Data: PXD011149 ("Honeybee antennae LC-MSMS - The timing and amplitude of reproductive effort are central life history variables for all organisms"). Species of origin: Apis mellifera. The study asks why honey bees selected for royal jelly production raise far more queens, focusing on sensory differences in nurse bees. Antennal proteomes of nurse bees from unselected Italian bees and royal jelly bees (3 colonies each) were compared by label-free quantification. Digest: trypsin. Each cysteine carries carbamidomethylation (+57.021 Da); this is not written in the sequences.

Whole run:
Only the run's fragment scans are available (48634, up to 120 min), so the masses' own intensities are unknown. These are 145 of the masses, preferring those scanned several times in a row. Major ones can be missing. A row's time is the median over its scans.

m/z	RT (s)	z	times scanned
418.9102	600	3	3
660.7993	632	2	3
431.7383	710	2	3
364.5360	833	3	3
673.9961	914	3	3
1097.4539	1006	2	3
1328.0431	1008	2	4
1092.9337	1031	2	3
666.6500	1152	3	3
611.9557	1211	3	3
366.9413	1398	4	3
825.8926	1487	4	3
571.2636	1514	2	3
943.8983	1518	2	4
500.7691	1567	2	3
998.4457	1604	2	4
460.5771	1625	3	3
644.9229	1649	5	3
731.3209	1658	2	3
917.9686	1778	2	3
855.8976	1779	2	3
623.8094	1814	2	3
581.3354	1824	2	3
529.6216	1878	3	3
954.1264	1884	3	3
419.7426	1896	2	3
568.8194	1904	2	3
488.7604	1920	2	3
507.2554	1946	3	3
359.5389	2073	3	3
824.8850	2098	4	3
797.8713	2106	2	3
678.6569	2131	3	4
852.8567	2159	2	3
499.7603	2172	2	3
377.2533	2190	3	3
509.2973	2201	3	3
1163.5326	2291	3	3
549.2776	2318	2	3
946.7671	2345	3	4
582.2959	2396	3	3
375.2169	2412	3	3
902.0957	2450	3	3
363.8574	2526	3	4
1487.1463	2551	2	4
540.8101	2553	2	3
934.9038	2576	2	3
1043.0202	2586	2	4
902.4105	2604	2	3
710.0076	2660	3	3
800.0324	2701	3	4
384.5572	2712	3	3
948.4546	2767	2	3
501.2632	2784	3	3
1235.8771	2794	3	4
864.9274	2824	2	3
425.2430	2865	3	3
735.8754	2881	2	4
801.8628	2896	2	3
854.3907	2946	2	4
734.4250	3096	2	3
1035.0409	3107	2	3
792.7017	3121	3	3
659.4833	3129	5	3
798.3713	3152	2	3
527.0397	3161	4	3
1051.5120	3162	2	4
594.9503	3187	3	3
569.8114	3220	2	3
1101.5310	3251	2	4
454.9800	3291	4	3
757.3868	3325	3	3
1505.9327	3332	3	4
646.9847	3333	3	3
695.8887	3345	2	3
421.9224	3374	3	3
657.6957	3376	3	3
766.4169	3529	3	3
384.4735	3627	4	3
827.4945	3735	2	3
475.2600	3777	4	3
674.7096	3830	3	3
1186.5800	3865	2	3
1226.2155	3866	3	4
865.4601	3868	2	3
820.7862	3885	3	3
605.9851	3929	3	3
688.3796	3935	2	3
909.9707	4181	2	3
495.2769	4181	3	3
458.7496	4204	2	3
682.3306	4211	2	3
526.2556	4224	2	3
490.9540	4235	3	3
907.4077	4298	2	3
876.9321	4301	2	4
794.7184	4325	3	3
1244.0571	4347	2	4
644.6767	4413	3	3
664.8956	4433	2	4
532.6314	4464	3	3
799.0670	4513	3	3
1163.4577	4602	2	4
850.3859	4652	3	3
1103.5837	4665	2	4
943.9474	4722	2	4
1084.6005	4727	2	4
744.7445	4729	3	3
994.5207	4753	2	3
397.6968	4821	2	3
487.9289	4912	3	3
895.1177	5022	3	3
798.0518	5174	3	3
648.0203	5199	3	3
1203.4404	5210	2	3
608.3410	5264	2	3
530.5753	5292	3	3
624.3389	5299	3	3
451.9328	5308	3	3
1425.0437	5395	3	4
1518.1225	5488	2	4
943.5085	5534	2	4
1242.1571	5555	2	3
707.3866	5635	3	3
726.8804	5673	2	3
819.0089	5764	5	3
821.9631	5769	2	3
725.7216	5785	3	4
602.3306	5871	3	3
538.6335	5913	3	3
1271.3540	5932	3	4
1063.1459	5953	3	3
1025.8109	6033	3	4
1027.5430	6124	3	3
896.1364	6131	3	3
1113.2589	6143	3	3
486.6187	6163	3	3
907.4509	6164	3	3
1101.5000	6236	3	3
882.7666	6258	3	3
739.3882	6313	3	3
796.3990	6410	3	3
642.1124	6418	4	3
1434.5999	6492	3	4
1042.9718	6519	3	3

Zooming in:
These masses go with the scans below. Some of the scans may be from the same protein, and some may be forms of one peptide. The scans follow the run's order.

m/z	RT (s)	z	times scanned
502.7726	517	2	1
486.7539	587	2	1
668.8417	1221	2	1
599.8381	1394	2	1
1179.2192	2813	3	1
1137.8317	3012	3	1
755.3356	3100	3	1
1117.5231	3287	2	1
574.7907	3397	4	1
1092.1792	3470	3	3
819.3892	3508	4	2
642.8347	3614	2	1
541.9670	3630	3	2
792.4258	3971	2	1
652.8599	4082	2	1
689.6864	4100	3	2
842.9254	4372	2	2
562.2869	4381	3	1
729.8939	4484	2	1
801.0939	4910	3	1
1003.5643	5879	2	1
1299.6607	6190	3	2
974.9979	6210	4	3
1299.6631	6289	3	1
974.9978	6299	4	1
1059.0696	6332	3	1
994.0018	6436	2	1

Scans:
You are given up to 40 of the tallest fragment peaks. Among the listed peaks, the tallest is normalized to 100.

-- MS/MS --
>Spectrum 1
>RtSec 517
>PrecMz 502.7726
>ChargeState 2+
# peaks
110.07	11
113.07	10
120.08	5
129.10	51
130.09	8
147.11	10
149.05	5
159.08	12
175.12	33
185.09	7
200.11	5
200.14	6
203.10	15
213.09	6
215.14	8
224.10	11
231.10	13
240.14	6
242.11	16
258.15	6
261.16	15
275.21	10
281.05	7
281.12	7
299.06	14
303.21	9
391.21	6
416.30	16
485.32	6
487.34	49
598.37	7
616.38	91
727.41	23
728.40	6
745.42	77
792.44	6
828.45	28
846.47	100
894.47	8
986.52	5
Peak labels: 175.12 is y1 +R, 303.21 is y2 +K, 416.30 is y3 +L, 487.34 is y4 +A, 616.38 is y5 +E, 745.42 is y6 +E, 846.47 is y7 +T, 159.08 is b2 +GT, 598.37 is y5-H2O, 727.41 is y6-H2O, 728.40 is y6-NH3, 242.11 is b3-H2O, 185.09 is internal TT-H2O, 203.10 is internal TT, 213.09 is internal TE-H2O, 231.10 is internal TE
Peptide call: GTTEEALKR
Posterior probability: 0.99
Source protein: Serine protease inhibitor 88Ea isoform X1 (413749, A0A7M7LMV8)

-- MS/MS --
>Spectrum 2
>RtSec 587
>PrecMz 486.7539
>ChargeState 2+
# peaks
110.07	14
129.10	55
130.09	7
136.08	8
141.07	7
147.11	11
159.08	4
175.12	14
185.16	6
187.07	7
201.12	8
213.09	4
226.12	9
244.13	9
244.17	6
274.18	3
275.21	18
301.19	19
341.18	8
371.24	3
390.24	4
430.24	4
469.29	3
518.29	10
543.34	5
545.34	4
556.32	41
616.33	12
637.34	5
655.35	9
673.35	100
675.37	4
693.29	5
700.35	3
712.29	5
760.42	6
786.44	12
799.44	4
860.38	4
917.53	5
Peak labels: nothing assigned
Peptide call: no confident match

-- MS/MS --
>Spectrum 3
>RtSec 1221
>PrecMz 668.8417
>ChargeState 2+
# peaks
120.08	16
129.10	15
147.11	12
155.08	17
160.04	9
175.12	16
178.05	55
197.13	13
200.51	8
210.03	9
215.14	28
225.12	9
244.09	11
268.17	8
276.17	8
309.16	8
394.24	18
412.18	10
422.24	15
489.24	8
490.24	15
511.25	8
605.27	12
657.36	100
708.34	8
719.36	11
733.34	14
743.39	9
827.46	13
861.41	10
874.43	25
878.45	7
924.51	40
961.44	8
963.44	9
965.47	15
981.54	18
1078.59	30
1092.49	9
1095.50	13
Peak labels: 147.11 is y1 +K, 657.36 is y6, 827.46 is y8 +GL, 924.51 is y9 +P, 981.54 is y10 +G, 1078.59 is y11 +P, 129.10 is y1-H2O, 268.17 is internal PGL, 309.16 is internal PGPG, 412.18 is internal PGQE, 422.24 is internal PGPGL, 511.25 is internal PGQEV
Peptide call: EEPGPGLPGQEVK
Posterior probability: 0.99
Source protein: Hyperpolarization-activated ion channel isoform X9 (406072, A0A7M7MLQ5)

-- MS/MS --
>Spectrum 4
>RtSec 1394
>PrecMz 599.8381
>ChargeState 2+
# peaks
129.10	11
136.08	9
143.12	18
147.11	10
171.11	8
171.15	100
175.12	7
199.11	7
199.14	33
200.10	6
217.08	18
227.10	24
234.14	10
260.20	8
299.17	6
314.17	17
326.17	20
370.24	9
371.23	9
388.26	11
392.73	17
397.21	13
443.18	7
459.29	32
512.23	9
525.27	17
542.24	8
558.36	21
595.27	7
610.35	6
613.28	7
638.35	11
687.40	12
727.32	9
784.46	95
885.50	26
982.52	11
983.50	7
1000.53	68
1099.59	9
Peak labels: 147.11 is y1 +K, 260.20 is y2 +L, 388.26 is y3 +Q, 459.29 is y4 +A, 558.36 is y5 +V, 687.40 is y6 +E, 784.46 is y7 +P, 392.73 is y7++, 885.50 is y8 +T, 1000.53 is y9 +D, 199.14 is b2 +VV, 314.17 is b3 +D, 129.10 is y1-H2O, 370.24 is y3-H2O, 371.23 is y3-NH3, 982.52 is y9-H2O, 983.50 is y9-NH3, 397.21 is b4-H2O, 171.15 is a2, 143.12 is internal VA-CO, 171.11 is internal VA, 200.10 is internal AQ, 217.08 is internal DT, 227.10 is internal PE, 299.17 is internal VAQ, 326.17 is internal PEV, 443.18 is internal DTPE, 525.27 is internal PEVAQ, 638.35 is internal PEVAQL
Peptide call: VVDTPEVAQLK
Posterior probability: 0.99
Source protein: Pupal cuticle protein (LOC552685, A0A7M7MLZ5)

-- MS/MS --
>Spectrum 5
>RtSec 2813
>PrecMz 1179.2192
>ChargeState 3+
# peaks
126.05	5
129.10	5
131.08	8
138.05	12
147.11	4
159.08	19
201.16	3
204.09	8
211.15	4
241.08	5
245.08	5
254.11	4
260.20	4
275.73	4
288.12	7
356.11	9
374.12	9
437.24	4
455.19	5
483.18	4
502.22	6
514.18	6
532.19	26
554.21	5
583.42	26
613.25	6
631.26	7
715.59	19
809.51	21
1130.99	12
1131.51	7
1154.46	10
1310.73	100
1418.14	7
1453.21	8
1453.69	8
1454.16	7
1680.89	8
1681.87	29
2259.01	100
Peak labels: 147.11 is y1 +K, 260.20 is y2 +I, 583.42 is y5 +PLI, 809.51 is y7 +PE, 1310.73 is y12, 1680.89 is y16, 1453.21 is y28++, 159.08 is b2 +SA, 288.12 is b3 +E, 532.19 is b5 +ED, 631.26 is b6 +V, 129.10 is y1-H2O, 514.18 is b5-H2O, 613.25 is b6-H2O, 131.08 is a2, 211.15 is internal PL, 245.08 is internal ED, 356.11 is internal EED-H2O, 374.12 is internal EED, 437.24 is internal PEPL, 483.18 is internal DTEH, 502.22 is internal PSSET
Peptide call: SAEEDVAGSEQQADTEHAPSSVPSSETPEPLIIK
Posterior probability: 0.90
Source protein: Neurobeachin isoform X1 (LOC724172, A0A7M7L674)

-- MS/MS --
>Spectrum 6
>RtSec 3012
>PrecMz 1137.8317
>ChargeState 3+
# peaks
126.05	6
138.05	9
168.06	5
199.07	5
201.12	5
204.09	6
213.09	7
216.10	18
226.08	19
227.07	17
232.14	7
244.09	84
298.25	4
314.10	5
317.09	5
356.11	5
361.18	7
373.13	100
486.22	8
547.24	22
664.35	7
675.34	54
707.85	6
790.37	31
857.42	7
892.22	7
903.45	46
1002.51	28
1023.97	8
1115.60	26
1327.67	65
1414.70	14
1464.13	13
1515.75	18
Peak labels: 232.14 is y2 +GR, 361.18 is y3 +E, 547.24 is y5 +GE, 675.34 is y6 +K, 790.37 is y7 +D, 903.45 is y8 +L, 1002.51 is y9 +V, 1115.60 is y10 +I, 1327.67 is y12 +PD, 664.35 is y12++, 1414.70 is y13 +S, 707.85 is y13++, 1515.75 is y14 +T, 244.09 is b2 +NE, 373.13 is b3 +E, 486.22 is b4 +I, 226.08 is b2-H2O, 227.07 is b2-NH3, 356.11 is b3-NH3, 216.10 is a2, 201.12 is internal IS, 213.09 is internal PD
Peptide call: NEEISSCSMDNVASNEETSPDIVLDKGEEGR
Posterior probability: 0.90
Source protein: Neurobeachin isoform X1 (LOC724172, A0A7M7L674)

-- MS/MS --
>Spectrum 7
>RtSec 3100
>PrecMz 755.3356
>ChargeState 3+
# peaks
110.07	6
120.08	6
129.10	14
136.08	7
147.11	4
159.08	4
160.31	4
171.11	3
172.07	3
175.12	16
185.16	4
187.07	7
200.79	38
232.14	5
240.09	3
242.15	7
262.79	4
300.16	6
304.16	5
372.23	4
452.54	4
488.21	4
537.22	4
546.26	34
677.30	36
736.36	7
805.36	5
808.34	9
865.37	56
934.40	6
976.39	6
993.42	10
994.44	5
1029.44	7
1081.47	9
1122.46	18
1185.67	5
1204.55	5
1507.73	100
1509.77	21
Peak labels: 175.12 is y1 +R, 304.16 is y2 +E, 546.26 is y5 +GNA, 677.30 is y6 +M, 808.34 is y7 +M, 865.37 is y8 +G, 993.42 is y9 +Q, 1122.46 is y10 +E, 187.07 is b2 +GE, 300.16 is b3 +I, 1029.44 is b10, 976.39 is y9-NH3, 488.21 is y9-H2O++, 159.08 is a2, 172.07 is internal GN, 242.15 is internal IQ
Peptide call: GEIQDSEGNVLEQGMMGNAER
Posterior probability: 0.99
Source protein: Neurobeachin isoform X1 (LOC724172, A0A7M7L674)

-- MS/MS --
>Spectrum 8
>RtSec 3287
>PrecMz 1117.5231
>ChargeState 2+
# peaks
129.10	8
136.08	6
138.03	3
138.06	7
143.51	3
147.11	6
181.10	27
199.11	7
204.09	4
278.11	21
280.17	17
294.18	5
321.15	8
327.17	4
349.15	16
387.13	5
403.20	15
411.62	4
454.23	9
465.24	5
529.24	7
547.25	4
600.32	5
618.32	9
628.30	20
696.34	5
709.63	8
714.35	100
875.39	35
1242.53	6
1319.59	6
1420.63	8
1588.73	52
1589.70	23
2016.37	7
Peak labels: 147.11 is y1 +K, 454.23 is y4 +SYG, 714.35 is y6 +PY, 1319.59 is y13, 1420.63 is y14 +T, 1588.73 is y16 +PA, 278.11 is b3 +YGG, 349.15 is b4 +A, 547.25 is b6 +PT, 129.10 is y1-H2O, 696.34 is y6-H2O, 529.24 is b6-H2O, 628.30 is b7-H2O, 321.15 is a4, 181.10 is internal PT-H2O, 199.11 is internal PT, 327.17 is internal GAPT, 136.08 is immonium Y
Peptide call: YGGAPTVPATGAFSAGDPYSYGK
Posterior probability: 0.90
Source protein: Glycine-rich protein DOT1 isoform X1 (551146, A0A7M7GVN9)

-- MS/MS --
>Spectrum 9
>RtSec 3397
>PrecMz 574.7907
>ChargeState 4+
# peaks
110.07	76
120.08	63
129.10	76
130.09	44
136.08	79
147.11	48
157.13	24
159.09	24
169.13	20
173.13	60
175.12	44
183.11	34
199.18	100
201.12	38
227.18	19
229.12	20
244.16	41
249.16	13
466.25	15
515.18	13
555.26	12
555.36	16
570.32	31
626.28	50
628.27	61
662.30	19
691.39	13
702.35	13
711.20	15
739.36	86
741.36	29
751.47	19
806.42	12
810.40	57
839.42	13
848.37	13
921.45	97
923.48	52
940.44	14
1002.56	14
Peak labels: 175.12 is y1 +R, 466.25 is y4 +GPH, 626.28 is y5 +C, 739.36 is y6 +L, 810.40 is y7 +A, 923.48 is y8 +I, 229.12 is b2 +LD, 201.12 is a2, 662.30 is internal PNNAHQ, 110.07 is immonium H, 159.09 is immonium W
Peptide call: LDPNNAHQWPTVIALCGPHR
Posterior probability: 0.90
Source protein: Enhancer of mRNA-decapping protein 3 (409092, A0A7M7IMY4)

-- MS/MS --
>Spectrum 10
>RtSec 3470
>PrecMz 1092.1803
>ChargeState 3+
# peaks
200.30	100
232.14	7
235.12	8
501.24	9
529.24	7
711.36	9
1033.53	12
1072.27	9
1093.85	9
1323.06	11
Peak labels: 232.14 is y2 +GR, 501.24 is y5 +GPD, 1033.53 is y11, 529.24 is b6
Peptide call: GPGGPYPGPPGSYAPGNYAPHYSGPPAPLGPDGR
Posterior probability: 0.60
Source protein: Pupal cuticle protein (LOC552685, A0A7M7MLZ5), if the peptide is right

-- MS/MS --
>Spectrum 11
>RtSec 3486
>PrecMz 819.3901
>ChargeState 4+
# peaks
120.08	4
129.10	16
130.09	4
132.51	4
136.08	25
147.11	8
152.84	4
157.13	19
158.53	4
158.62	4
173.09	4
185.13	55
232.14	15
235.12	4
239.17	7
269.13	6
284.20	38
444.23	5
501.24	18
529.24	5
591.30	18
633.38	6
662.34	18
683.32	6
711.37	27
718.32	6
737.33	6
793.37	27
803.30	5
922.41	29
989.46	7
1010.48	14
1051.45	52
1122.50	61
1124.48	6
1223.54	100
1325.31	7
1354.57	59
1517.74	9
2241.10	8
Peak labels: 232.14 is y2 +GR, 444.23 is y4 +PD, 501.24 is y5 +G, 711.37 is y7 +PL, 1517.74 is y15, 1010.48 is y20++, 269.13 is b4, 529.24 is b6 +PY, 683.32 is b8 +PG, 136.08 is immonium Y
Peptide call: GPGGPYPGPPGSYAPGNYAPHYSGPPAPLGPDGR
Posterior probability: 0.90
Source protein: Pupal cuticle protein (LOC552685, A0A7M7MLZ5)

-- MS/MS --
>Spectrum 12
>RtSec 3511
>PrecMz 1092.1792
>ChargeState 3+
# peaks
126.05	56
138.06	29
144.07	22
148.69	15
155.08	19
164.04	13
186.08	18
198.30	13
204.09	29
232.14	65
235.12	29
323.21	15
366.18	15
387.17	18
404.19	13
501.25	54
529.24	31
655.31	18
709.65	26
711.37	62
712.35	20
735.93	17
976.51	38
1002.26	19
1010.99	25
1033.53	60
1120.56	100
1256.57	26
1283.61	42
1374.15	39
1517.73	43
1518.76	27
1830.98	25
The same neutral mass as scan 11, at another charge and at about the same time. The peaks in common include that scan's b6, y2, y5, y7 and y15.
Peak labels: 232.14 is y2 +GR, 501.25 is y5 +GPD, 711.37 is y7 +PL, 976.51 is y10 +PPA, 1033.53 is y11 +G, 1120.56 is y12 +S, 1517.73 is y15 +PHY, 155.08 is b2 +GP, 366.18 is b5 +GGP, 529.24 is b6 +Y, 235.12 is internal PH
Peptide call: GPGGPYPGPPGSYAPGNYAPHYSGPPAPLGPDGR
Posterior probability: 0.90
Source protein: Pupal cuticle protein (LOC552685, A0A7M7MLZ5)

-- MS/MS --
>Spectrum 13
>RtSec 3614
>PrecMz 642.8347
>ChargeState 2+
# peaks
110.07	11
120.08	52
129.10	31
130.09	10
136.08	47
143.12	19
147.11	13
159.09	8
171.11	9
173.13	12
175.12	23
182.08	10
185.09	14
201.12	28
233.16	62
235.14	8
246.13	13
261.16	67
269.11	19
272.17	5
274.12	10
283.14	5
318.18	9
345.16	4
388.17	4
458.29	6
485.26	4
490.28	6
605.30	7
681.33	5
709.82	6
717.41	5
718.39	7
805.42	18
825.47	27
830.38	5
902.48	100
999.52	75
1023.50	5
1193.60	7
Peak labels: 175.12 is y1 +R, 490.28 is y4 +MLA, 605.30 is y5 +D, 718.39 is y6 +L, 805.42 is y7 +S, 902.48 is y8 +P, 999.52 is y9 +P, 171.11 is b2 +GI, 143.12 is a2
Peptide call: GIDPPSLDMLAR
Posterior probability: 0.99
Source protein: T-complex protein 1 subunit zeta (LOC551295, A0A7M7ML72)

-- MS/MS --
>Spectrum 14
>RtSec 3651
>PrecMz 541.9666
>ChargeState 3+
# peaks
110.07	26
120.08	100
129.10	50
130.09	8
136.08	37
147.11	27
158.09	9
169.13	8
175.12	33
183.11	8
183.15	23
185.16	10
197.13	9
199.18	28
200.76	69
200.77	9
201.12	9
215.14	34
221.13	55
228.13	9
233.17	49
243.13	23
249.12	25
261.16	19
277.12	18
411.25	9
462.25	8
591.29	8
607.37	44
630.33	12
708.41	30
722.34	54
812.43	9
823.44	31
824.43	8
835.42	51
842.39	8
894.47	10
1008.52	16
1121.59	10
Peak labels: 175.12 is y1 +R, 411.25 is y3 +HV, 607.37 is y5 +PV, 708.41 is y6 +T, 823.44 is y7 +D, 894.47 is y8 +A, 1008.52 is y9 +N, 1121.59 is y10 +L, 261.16 is b2 +LF, 158.09 is y1-NH3, 233.17 is a2, 110.07 is immonium H, 120.08 is immonium F
Peptide call: LFEILNADTPVHVR
Posterior probability: 0.99
Source protein: Importin-4 (LOC412817, A0A7M7R607)

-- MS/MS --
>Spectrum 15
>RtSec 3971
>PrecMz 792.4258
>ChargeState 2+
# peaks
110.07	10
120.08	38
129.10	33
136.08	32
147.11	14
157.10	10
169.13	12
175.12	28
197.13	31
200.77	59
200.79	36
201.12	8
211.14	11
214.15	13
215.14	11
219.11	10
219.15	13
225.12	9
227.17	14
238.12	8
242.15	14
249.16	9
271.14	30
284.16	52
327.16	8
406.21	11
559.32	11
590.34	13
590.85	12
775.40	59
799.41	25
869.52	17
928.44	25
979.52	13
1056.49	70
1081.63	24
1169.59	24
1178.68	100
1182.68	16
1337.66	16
Peak labels: 175.12 is y1 +R, 799.41 is y6, 928.44 is y7 +E, 1056.49 is y8 +Q, 1169.59 is y9 +L, 201.12 is b2 +IS, 284.16 is b3-H2O, 136.08 is immonium Y
Peptide call: ISTLLQEYGYQLR
Posterior probability: 0.99
Source protein: DNA-directed RNA polymerase subunit beta (LOC552156, A0A7M7MSJ2)

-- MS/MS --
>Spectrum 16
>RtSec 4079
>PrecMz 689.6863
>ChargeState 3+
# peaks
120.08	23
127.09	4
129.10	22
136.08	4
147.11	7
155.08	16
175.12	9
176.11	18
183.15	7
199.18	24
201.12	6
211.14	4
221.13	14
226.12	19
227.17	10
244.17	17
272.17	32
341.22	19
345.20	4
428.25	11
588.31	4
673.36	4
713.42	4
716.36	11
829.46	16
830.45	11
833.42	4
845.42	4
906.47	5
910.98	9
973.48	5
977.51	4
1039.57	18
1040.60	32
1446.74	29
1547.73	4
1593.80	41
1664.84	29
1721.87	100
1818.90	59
Peak labels: 175.12 is y1 +R, 272.17 is y2 +P, 673.36 is y11++, 1446.74 is y12 +T, 1593.80 is y13 +F, 1664.84 is y14 +A, 1721.87 is y15 +G, 1818.90 is y16 +P, 845.42 is y7-NH3, 973.48 is y8-NH3, 221.13 is a2, 127.09 is internal PG-CO, 155.08 is internal PG, 226.12 is internal PGA, 120.08 is immonium F
Peptide call: FTPGAFTNQIQSAFREPR
Posterior probability: 0.90
Source protein: Small ribosomal subunit protein uS2 (410486, A0A7M7IVZ1)

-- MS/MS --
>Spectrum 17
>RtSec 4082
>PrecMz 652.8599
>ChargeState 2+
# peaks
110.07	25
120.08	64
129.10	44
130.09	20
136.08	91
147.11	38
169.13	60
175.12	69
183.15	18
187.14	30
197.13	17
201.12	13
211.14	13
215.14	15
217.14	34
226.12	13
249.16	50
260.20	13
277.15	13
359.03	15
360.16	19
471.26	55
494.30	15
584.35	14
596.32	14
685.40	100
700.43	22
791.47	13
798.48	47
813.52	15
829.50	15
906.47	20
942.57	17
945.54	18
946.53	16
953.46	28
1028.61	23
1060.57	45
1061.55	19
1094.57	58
Peak labels: 175.12 is y1 +R, 471.26 is y4 +PQA, 584.35 is y5 +I, 685.40 is y6 +T, 798.48 is y7 +I, 945.54 is y8 +F, 1060.57 is y9 +D, 596.32 is y10++ +M, 360.16 is b3 +LMD, 217.14 is a2, 120.08 is immonium F
Peptide call: LMDFITIPQAR
Posterior probability: 0.90
Source protein: AP-3 complex subunit beta (LOC552064, A0A7M7RAF1)

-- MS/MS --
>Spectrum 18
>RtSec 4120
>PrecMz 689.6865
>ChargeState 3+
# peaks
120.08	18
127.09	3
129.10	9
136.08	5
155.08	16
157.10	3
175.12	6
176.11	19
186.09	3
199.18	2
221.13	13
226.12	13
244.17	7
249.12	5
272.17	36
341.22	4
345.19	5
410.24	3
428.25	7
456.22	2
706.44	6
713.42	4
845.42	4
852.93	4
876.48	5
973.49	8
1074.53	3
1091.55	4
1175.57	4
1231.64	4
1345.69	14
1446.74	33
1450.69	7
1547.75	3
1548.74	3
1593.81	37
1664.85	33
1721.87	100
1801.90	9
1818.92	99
The same precursor as scan 16. The peaks in common include scan 16's y1, y2, y12, y13, y14, y15 and y16.
Peak labels: 175.12 is y1 +R, 272.17 is y2 +P, 1231.64 is y10, 1345.69 is y11 +N, 1446.74 is y12 +T, 1593.81 is y13 +F, 1664.85 is y14 +A, 1721.87 is y15 +G, 1818.92 is y16 +P, 249.12 is b2 +FT, 845.42 is y7-NH3, 973.49 is y8-NH3, 852.93 is y15-NH3++, 1801.90 is y16-NH3, 456.22 is b5-H2O, 221.13 is a2, 127.09 is internal PG-CO, 155.08 is internal PG, 226.12 is internal PGA, 120.08 is immonium F
Peptide call: FTPGAFTNQIQSAFREPR
Posterior probability: 0.99
Source protein: Small ribosomal subunit protein uS2 (410486, A0A7M7IVZ1)

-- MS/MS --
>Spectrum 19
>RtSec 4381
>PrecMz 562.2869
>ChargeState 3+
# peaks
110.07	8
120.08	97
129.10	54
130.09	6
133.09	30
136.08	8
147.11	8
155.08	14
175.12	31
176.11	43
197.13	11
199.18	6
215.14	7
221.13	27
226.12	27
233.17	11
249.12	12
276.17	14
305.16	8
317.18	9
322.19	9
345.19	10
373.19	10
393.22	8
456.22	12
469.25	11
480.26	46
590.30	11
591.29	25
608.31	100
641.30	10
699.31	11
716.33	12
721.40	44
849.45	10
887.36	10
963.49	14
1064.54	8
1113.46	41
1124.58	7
Relative to scan 18, this peptide measures about 382.20 Da lighter. Recurring here: that scan's b2 and y1. Shifted by that mass: scan 18's y10 to 849.45 (y7 here), y12 to 1064.54 (y9 here).
Peak labels: 175.12 is y1 +R, 322.19 is y2 +F, 393.22 is y3 +A, 480.26 is y4 +S, 608.31 is y5 +Q, 721.40 is y6 +I, 849.45 is y7 +Q, 1064.54 is y9 +TN, 249.12 is b2 +FT, 305.16 is y2-NH3, 590.30 is y5-H2O, 591.29 is y5-NH3, 456.22 is b5-H2O, 221.13 is a2, 155.08 is internal PG, 226.12 is internal PGA, 373.19 is internal PGAF, 120.08 is immonium F
Peptide call: FTPGAFTNQIQSAFR
Posterior probability: 0.99
Source protein: Small ribosomal subunit protein uS2 (410486, A0A7M7IVZ1)

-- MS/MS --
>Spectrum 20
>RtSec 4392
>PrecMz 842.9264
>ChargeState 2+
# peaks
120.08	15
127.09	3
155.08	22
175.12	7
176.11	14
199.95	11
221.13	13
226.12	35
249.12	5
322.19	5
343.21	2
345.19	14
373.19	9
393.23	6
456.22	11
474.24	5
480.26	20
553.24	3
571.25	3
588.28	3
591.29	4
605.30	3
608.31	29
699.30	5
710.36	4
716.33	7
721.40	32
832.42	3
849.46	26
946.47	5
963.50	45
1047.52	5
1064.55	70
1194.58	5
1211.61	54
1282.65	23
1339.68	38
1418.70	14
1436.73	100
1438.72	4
Same neutral mass as scan 19, in a different charge state and at about the same time. Shared peaks include that scan's y1, y2, y3, y4, y5, y6, y7 and y9.
Peak labels: 175.12 is y1 +R, 322.19 is y2 +F, 393.23 is y3 +A, 480.26 is y4 +S, 608.31 is y5 +Q, 721.40 is y6 +I, 849.46 is y7 +Q, 963.50 is y8 +N, 1064.55 is y9 +T, 1211.61 is y10 +F, 1282.65 is y11 +A, 1339.68 is y12 +G, 1436.73 is y13 +P, 249.12 is b2 +FT, 474.24 is b5 +PGA, 591.29 is y5-NH3, 946.47 is y8-NH3, 1047.52 is y9-NH3, 1194.58 is y10-NH3, 1418.70 is y13-H2O, 710.36 is y13-NH3++, 456.22 is b5-H2O, 221.13 is a2, 127.09 is internal PG-CO, 155.08 is internal PG, 226.12 is internal PGA, 373.19 is internal PGAF, 588.28 is internal PGAFTN, 120.08 is immonium F
Peptide call: FTPGAFTNQIQSAFR
Posterior probability: 0.99
Source protein: Small ribosomal subunit protein uS2 (410486, A0A7M7IVZ1)

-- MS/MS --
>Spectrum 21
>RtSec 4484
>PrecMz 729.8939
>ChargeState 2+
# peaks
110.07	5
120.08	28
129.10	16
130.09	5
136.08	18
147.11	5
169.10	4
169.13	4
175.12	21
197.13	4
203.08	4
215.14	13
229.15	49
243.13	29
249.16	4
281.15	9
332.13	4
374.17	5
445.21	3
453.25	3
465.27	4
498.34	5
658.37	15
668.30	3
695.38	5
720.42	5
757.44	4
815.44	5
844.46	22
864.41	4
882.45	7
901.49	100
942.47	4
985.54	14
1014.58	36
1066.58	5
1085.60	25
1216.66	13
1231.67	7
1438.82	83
Peak labels: 175.12 is y1 +R, 498.34 is y4 +PLL, 658.37 is y5 +C, 757.44 is y6 +V, 844.46 is y7 +S, 901.49 is y8 +G, 1014.58 is y9 +L, 1085.60 is y10 +A, 1216.66 is y11 +M, 243.13 is b2 +LE, 374.17 is b3 +M, 445.21 is b4 +A, 215.14 is a2, 203.08 is internal MA, 332.13 is internal EMA
Peptide call: LEMALGSVCPLLR
Posterior probability: 0.99
Source protein: Neurobeachin isoform X1 (LOC724172, A0A7M7L674)

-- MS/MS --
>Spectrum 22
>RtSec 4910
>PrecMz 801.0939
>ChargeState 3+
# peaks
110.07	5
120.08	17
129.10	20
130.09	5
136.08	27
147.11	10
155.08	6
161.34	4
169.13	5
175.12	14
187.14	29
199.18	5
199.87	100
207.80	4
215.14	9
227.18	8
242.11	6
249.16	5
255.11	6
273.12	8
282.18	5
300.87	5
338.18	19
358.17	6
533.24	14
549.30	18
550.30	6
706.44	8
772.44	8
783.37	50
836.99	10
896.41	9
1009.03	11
Peak labels: nothing assigned
Peptide call: not identified

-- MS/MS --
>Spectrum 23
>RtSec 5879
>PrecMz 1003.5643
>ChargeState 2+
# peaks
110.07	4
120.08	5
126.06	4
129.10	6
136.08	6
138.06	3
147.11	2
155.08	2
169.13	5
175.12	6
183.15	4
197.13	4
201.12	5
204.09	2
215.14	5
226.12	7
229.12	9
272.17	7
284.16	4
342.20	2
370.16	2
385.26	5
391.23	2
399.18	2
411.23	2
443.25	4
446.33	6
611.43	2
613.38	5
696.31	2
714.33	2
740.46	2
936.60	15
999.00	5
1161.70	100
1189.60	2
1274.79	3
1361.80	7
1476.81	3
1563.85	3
Peak labels: 175.12 is y1 +R, 272.17 is y2 +P, 385.26 is y3 +L, 611.43 is y5 +II, 740.46 is y6 +E, 936.60 is y8 +PV, 1161.70 is y10 +PQ, 1274.79 is y11 +L, 1361.80 is y12 +S, 1476.81 is y13 +D, 1563.85 is y14 +S, 229.12 is b2 +DL, 342.20 is b3 +L, 443.25 is b4 +T, 714.33 is b7-H2O, 201.12 is a2, 169.13 is internal PV-CO, 197.13 is internal PV, 215.14 is internal LT, 226.12 is internal PQ
Peptide call: DLLTSDSLPQPVEIILPR
Posterior probability: 0.99
Source protein: Serine protease inhibitor 88Ea isoform X1 (413749, A0A7M7LMV8)

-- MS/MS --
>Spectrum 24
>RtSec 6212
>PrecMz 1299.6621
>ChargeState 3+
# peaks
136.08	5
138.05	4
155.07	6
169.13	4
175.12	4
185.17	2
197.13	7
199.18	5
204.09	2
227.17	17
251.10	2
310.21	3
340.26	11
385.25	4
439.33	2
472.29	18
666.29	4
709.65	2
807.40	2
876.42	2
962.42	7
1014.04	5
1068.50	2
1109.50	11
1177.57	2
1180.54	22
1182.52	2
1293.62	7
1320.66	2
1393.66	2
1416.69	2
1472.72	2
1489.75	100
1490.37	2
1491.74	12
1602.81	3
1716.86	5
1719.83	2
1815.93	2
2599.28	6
Peak labels: 175.12 is y1 +R, 385.25 is y3 +PL, 472.29 is y4 +S, 962.42 is y8, 1109.50 is y9 +F, 1180.54 is y10 +A, 1293.62 is y11 +I, 1489.75 is y13 +PV, 1602.81 is y14 +I, 1716.86 is y15 +N, 1815.93 is y16 +V, 227.17 is b2 +LL, 340.26 is b3 +I, 439.33 is b4 +V, 1320.66 is b12, 1472.72 is y13-NH3, 199.18 is a2, 169.13 is internal PV-CO, 197.13 is internal PV, 251.10 is internal SY, 310.21 is internal IPV, 666.29 is internal PSTDHQ, 136.08 is immonium Y
Peptide call: LLIVTDPSTDHQPITEASYVNIPVIAFCNTDSPLR
Posterior probability: 0.90
Source protein: Small ribosomal subunit protein uS2 (410486, A0A7M7IVZ1)

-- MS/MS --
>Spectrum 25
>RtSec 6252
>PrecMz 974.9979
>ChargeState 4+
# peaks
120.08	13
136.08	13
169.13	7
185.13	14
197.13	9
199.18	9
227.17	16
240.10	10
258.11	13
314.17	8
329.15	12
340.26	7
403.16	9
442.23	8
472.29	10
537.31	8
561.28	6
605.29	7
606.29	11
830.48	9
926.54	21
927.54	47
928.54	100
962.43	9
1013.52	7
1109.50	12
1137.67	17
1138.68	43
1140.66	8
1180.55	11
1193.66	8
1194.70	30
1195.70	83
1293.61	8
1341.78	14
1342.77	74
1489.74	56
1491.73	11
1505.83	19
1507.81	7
Same neutral mass as scan 24, in a different charge state. Shared peaks include scan 24's b2, b3, y4, y8, y9, y10, y11 and y13.
Peak labels: 472.29 is y4, 962.43 is y8, 1109.50 is y9 +F, 1180.55 is y10 +A, 1293.61 is y11 +I, 1489.74 is y13 +PV, 227.17 is b2 +LL, 340.26 is b3 +I, 199.18 is a2, 120.08 is immonium F, 136.08 is immonium Y
Peptide call: LLIVTDPSTDHQPITEASYVNIPVIAFCNTDSPLR
Posterior probability: 0.60
Source protein: Small ribosomal subunit protein uS2 (410486, A0A7M7IVZ1), if the peptide is right

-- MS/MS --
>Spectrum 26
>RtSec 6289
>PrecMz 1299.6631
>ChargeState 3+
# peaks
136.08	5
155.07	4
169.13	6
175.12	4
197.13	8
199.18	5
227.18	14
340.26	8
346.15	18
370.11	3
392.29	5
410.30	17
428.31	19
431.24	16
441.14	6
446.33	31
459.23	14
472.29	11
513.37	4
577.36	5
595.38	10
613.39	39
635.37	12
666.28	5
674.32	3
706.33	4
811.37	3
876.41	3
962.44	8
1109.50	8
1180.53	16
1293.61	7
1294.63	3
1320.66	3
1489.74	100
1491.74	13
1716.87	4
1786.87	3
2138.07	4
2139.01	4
The same precursor as scan 24. Recurring here: that scan's y1, y4, y8, y9, y10, y11, y13 and y15.
Peak labels: 175.12 is y1 +R, 472.29 is y4 +SPL, 962.44 is y8, 1109.50 is y9 +F, 1180.53 is y10 +A, 1293.61 is y11 +I, 1489.74 is y13 +PV, 1716.87 is y15 +NI, 227.18 is b2 +LL, 340.26 is b3 +I, 1320.66 is b12, 199.18 is a2, 169.13 is internal PV-CO, 197.13 is internal PV, 666.28 is internal PSTDHQ, 136.08 is immonium Y
Peptide call: LLIVTDPSTDHQPITEASYVNIPVIAFCNTDSPLR
Posterior probability: 0.90
Source protein: Small ribosomal subunit protein uS2 (410486, A0A7M7IVZ1)

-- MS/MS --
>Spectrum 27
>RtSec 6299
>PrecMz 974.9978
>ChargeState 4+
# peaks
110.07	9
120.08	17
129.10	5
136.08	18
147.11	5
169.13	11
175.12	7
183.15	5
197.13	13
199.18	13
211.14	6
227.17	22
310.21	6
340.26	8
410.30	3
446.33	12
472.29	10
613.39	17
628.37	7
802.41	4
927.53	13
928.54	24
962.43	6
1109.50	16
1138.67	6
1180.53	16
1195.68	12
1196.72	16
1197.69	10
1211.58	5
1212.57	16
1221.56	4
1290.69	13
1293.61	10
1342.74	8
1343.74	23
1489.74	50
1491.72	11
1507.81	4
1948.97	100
The same neutral mass as scan 24, at another charge. Recurring here: scan 24's b3, y1, y4, y8, y9, y10, y11 and y13.
Peak labels: 175.12 is y1 +R, 472.29 is y4 +SPL, 802.41 is y7 +NTD, 962.43 is y8 +C, 1109.50 is y9 +F, 1180.53 is y10 +A, 1293.61 is y11 +I, 1489.74 is y13 +PV, 227.17 is b2 +LL, 340.26 is b3 +I, 199.18 is a2, 310.21 is internal IPV, 110.07 is immonium H, 120.08 is immonium F, 136.08 is immonium Y
Peptide call: LLIVTDPSTDHQPITEASYVNIPVIAFCNTDSPLR
Posterior probability: 0.90
Source protein: Small ribosomal subunit protein uS2 (410486, A0A7M7IVZ1)

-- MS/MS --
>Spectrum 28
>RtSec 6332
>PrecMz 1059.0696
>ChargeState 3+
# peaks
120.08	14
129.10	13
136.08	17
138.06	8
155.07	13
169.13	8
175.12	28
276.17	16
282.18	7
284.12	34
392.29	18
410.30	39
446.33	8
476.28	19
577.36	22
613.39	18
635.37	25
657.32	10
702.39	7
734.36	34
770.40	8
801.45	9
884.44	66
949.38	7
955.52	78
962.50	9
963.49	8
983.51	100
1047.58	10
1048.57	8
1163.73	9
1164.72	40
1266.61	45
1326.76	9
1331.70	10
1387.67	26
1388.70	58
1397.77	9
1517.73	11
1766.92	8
Peak labels: nothing assigned
Peptide call: unidentified

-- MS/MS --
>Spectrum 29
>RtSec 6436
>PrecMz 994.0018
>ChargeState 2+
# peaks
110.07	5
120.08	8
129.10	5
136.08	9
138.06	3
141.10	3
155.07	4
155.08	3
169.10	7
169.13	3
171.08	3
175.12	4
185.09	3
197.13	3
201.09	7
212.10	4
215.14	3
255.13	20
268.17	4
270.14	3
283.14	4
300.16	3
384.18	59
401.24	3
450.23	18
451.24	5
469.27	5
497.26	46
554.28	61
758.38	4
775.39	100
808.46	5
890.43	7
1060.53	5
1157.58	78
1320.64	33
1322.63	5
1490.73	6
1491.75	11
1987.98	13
Peak labels: nothing assigned
Peptide call: none found

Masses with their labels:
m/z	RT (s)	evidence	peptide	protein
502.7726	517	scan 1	GTTEEALKR	Serine protease inhibitor 88Ea isoform X1 (A0A7M7LMV8)
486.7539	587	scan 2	unassigned	-
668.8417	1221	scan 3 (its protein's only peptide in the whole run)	EEPGPGLPGQEVK	Hyperpolarization-activated ion channel isoform X9 (A0A7M7MLQ5) (rests on one peptide)
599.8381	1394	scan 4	VVDTPEVAQLK	Pupal cuticle protein (A0A7M7MLZ5)
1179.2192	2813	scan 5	SAEEDVAGSEQQADTEHAPSSVPSSETPEPLIIK	Neurobeachin isoform X1 (A0A7M7L674)
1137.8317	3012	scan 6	NEEISSCSMDNVASNEETSPDIVLDKGEEGR	Neurobeachin isoform X1 (A0A7M7L674)
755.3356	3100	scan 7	GEIQDSEGNVLEQGMMGNAER	Neurobeachin isoform X1 (A0A7M7L674)
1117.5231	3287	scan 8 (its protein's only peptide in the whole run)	YGGAPTVPATGAFSAGDPYSYGK	Glycine-rich protein DOT1 isoform X1 (A0A7M7GVN9) (rests on one peptide)
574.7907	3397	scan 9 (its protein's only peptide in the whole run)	LDPNNAHQWPTVIALCGPHR	Enhancer of mRNA-decapping protein 3 (A0A7M7IMY4) (rests on one peptide)
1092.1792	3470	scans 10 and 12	GPGGPYPGPPGSYAPGNYAPHYSGPPAPLGPDGR	Pupal cuticle protein (A0A7M7MLZ5)
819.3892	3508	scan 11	GPGGPYPGPPGSYAPGNYAPHYSGPPAPLGPDGR	Pupal cuticle protein (A0A7M7MLZ5)
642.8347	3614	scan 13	GIDPPSLDMLAR	T-complex protein 1 subunit zeta (A0A7M7ML72)
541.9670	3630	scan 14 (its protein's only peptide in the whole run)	LFEILNADTPVHVR	Importin-4 (A0A7M7R607) (rests on one peptide)
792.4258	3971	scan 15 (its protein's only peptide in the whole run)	ISTLLQEYGYQLR	DNA-directed RNA polymerase subunit beta (A0A7M7MSJ2) (rests on one peptide)
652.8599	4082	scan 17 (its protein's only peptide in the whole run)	LMDFITIPQAR	AP-3 complex subunit beta (A0A7M7RAF1) (rests on one peptide)
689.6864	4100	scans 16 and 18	FTPGAFTNQIQSAFREPR	Small ribosomal subunit protein uS2 (A0A7M7IVZ1)
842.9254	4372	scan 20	FTPGAFTNQIQSAFR	Small ribosomal subunit protein uS2 (A0A7M7IVZ1)
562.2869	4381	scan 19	FTPGAFTNQIQSAFR	Small ribosomal subunit protein uS2 (A0A7M7IVZ1)
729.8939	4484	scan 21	LEMALGSVCPLLR	Neurobeachin isoform X1 (A0A7M7L674)
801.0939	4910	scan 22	unassigned	-
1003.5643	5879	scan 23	DLLTSDSLPQPVEIILPR	Serine protease inhibitor 88Ea isoform X1 (A0A7M7LMV8)
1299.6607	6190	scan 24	LLIVTDPSTDHQPITEASYVNIPVIAFCNTDSPLR	Small ribosomal subunit protein uS2 (A0A7M7IVZ1)
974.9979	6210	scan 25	LLIVTDPSTDHQPITEASYVNIPVIAFCNTDSPLR (uncertain)	Small ribosomal subunit protein uS2 (A0A7M7IVZ1), if the peptide is right
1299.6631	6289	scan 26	LLIVTDPSTDHQPITEASYVNIPVIAFCNTDSPLR	Small ribosomal subunit protein uS2 (A0A7M7IVZ1)
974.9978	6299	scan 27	LLIVTDPSTDHQPITEASYVNIPVIAFCNTDSPLR	Small ribosomal subunit protein uS2 (A0A7M7IVZ1)
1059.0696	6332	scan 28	unassigned	-
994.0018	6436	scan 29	unassigned	-

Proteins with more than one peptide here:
- Scans 1 and 23: 2 peptides of Serine protease inhibitor 88Ea isoform X1 (413749, A0A7M7LMV8). These scans cover residues 90-98 and 317-334 of its 451 residues.
- Scans 4, 11 and 12: 2 peptides of Pupal cuticle protein (LOC552685, A0A7M7MLZ5). These scans cover residues 42-52 and 69-102 of its 161 residues. Scan 10 may belong here too.
- Scans 5, 6, 7 and 21: 4 peptides of Neurobeachin isoform X1 (LOC724172, A0A7M7L674). These scans cover residues 1259-1289, 1292-1325, 2204-2224 and 2277-2289 of its 3358 residues.
- Scans 16, 18, 19, 20, 24, 26 and 27: 3 peptides of Small ribosomal subunit protein uS2 (410486, A0A7M7IVZ1). These scans cover residues 103-155 of its 310 residues. Scan 25 may belong here too.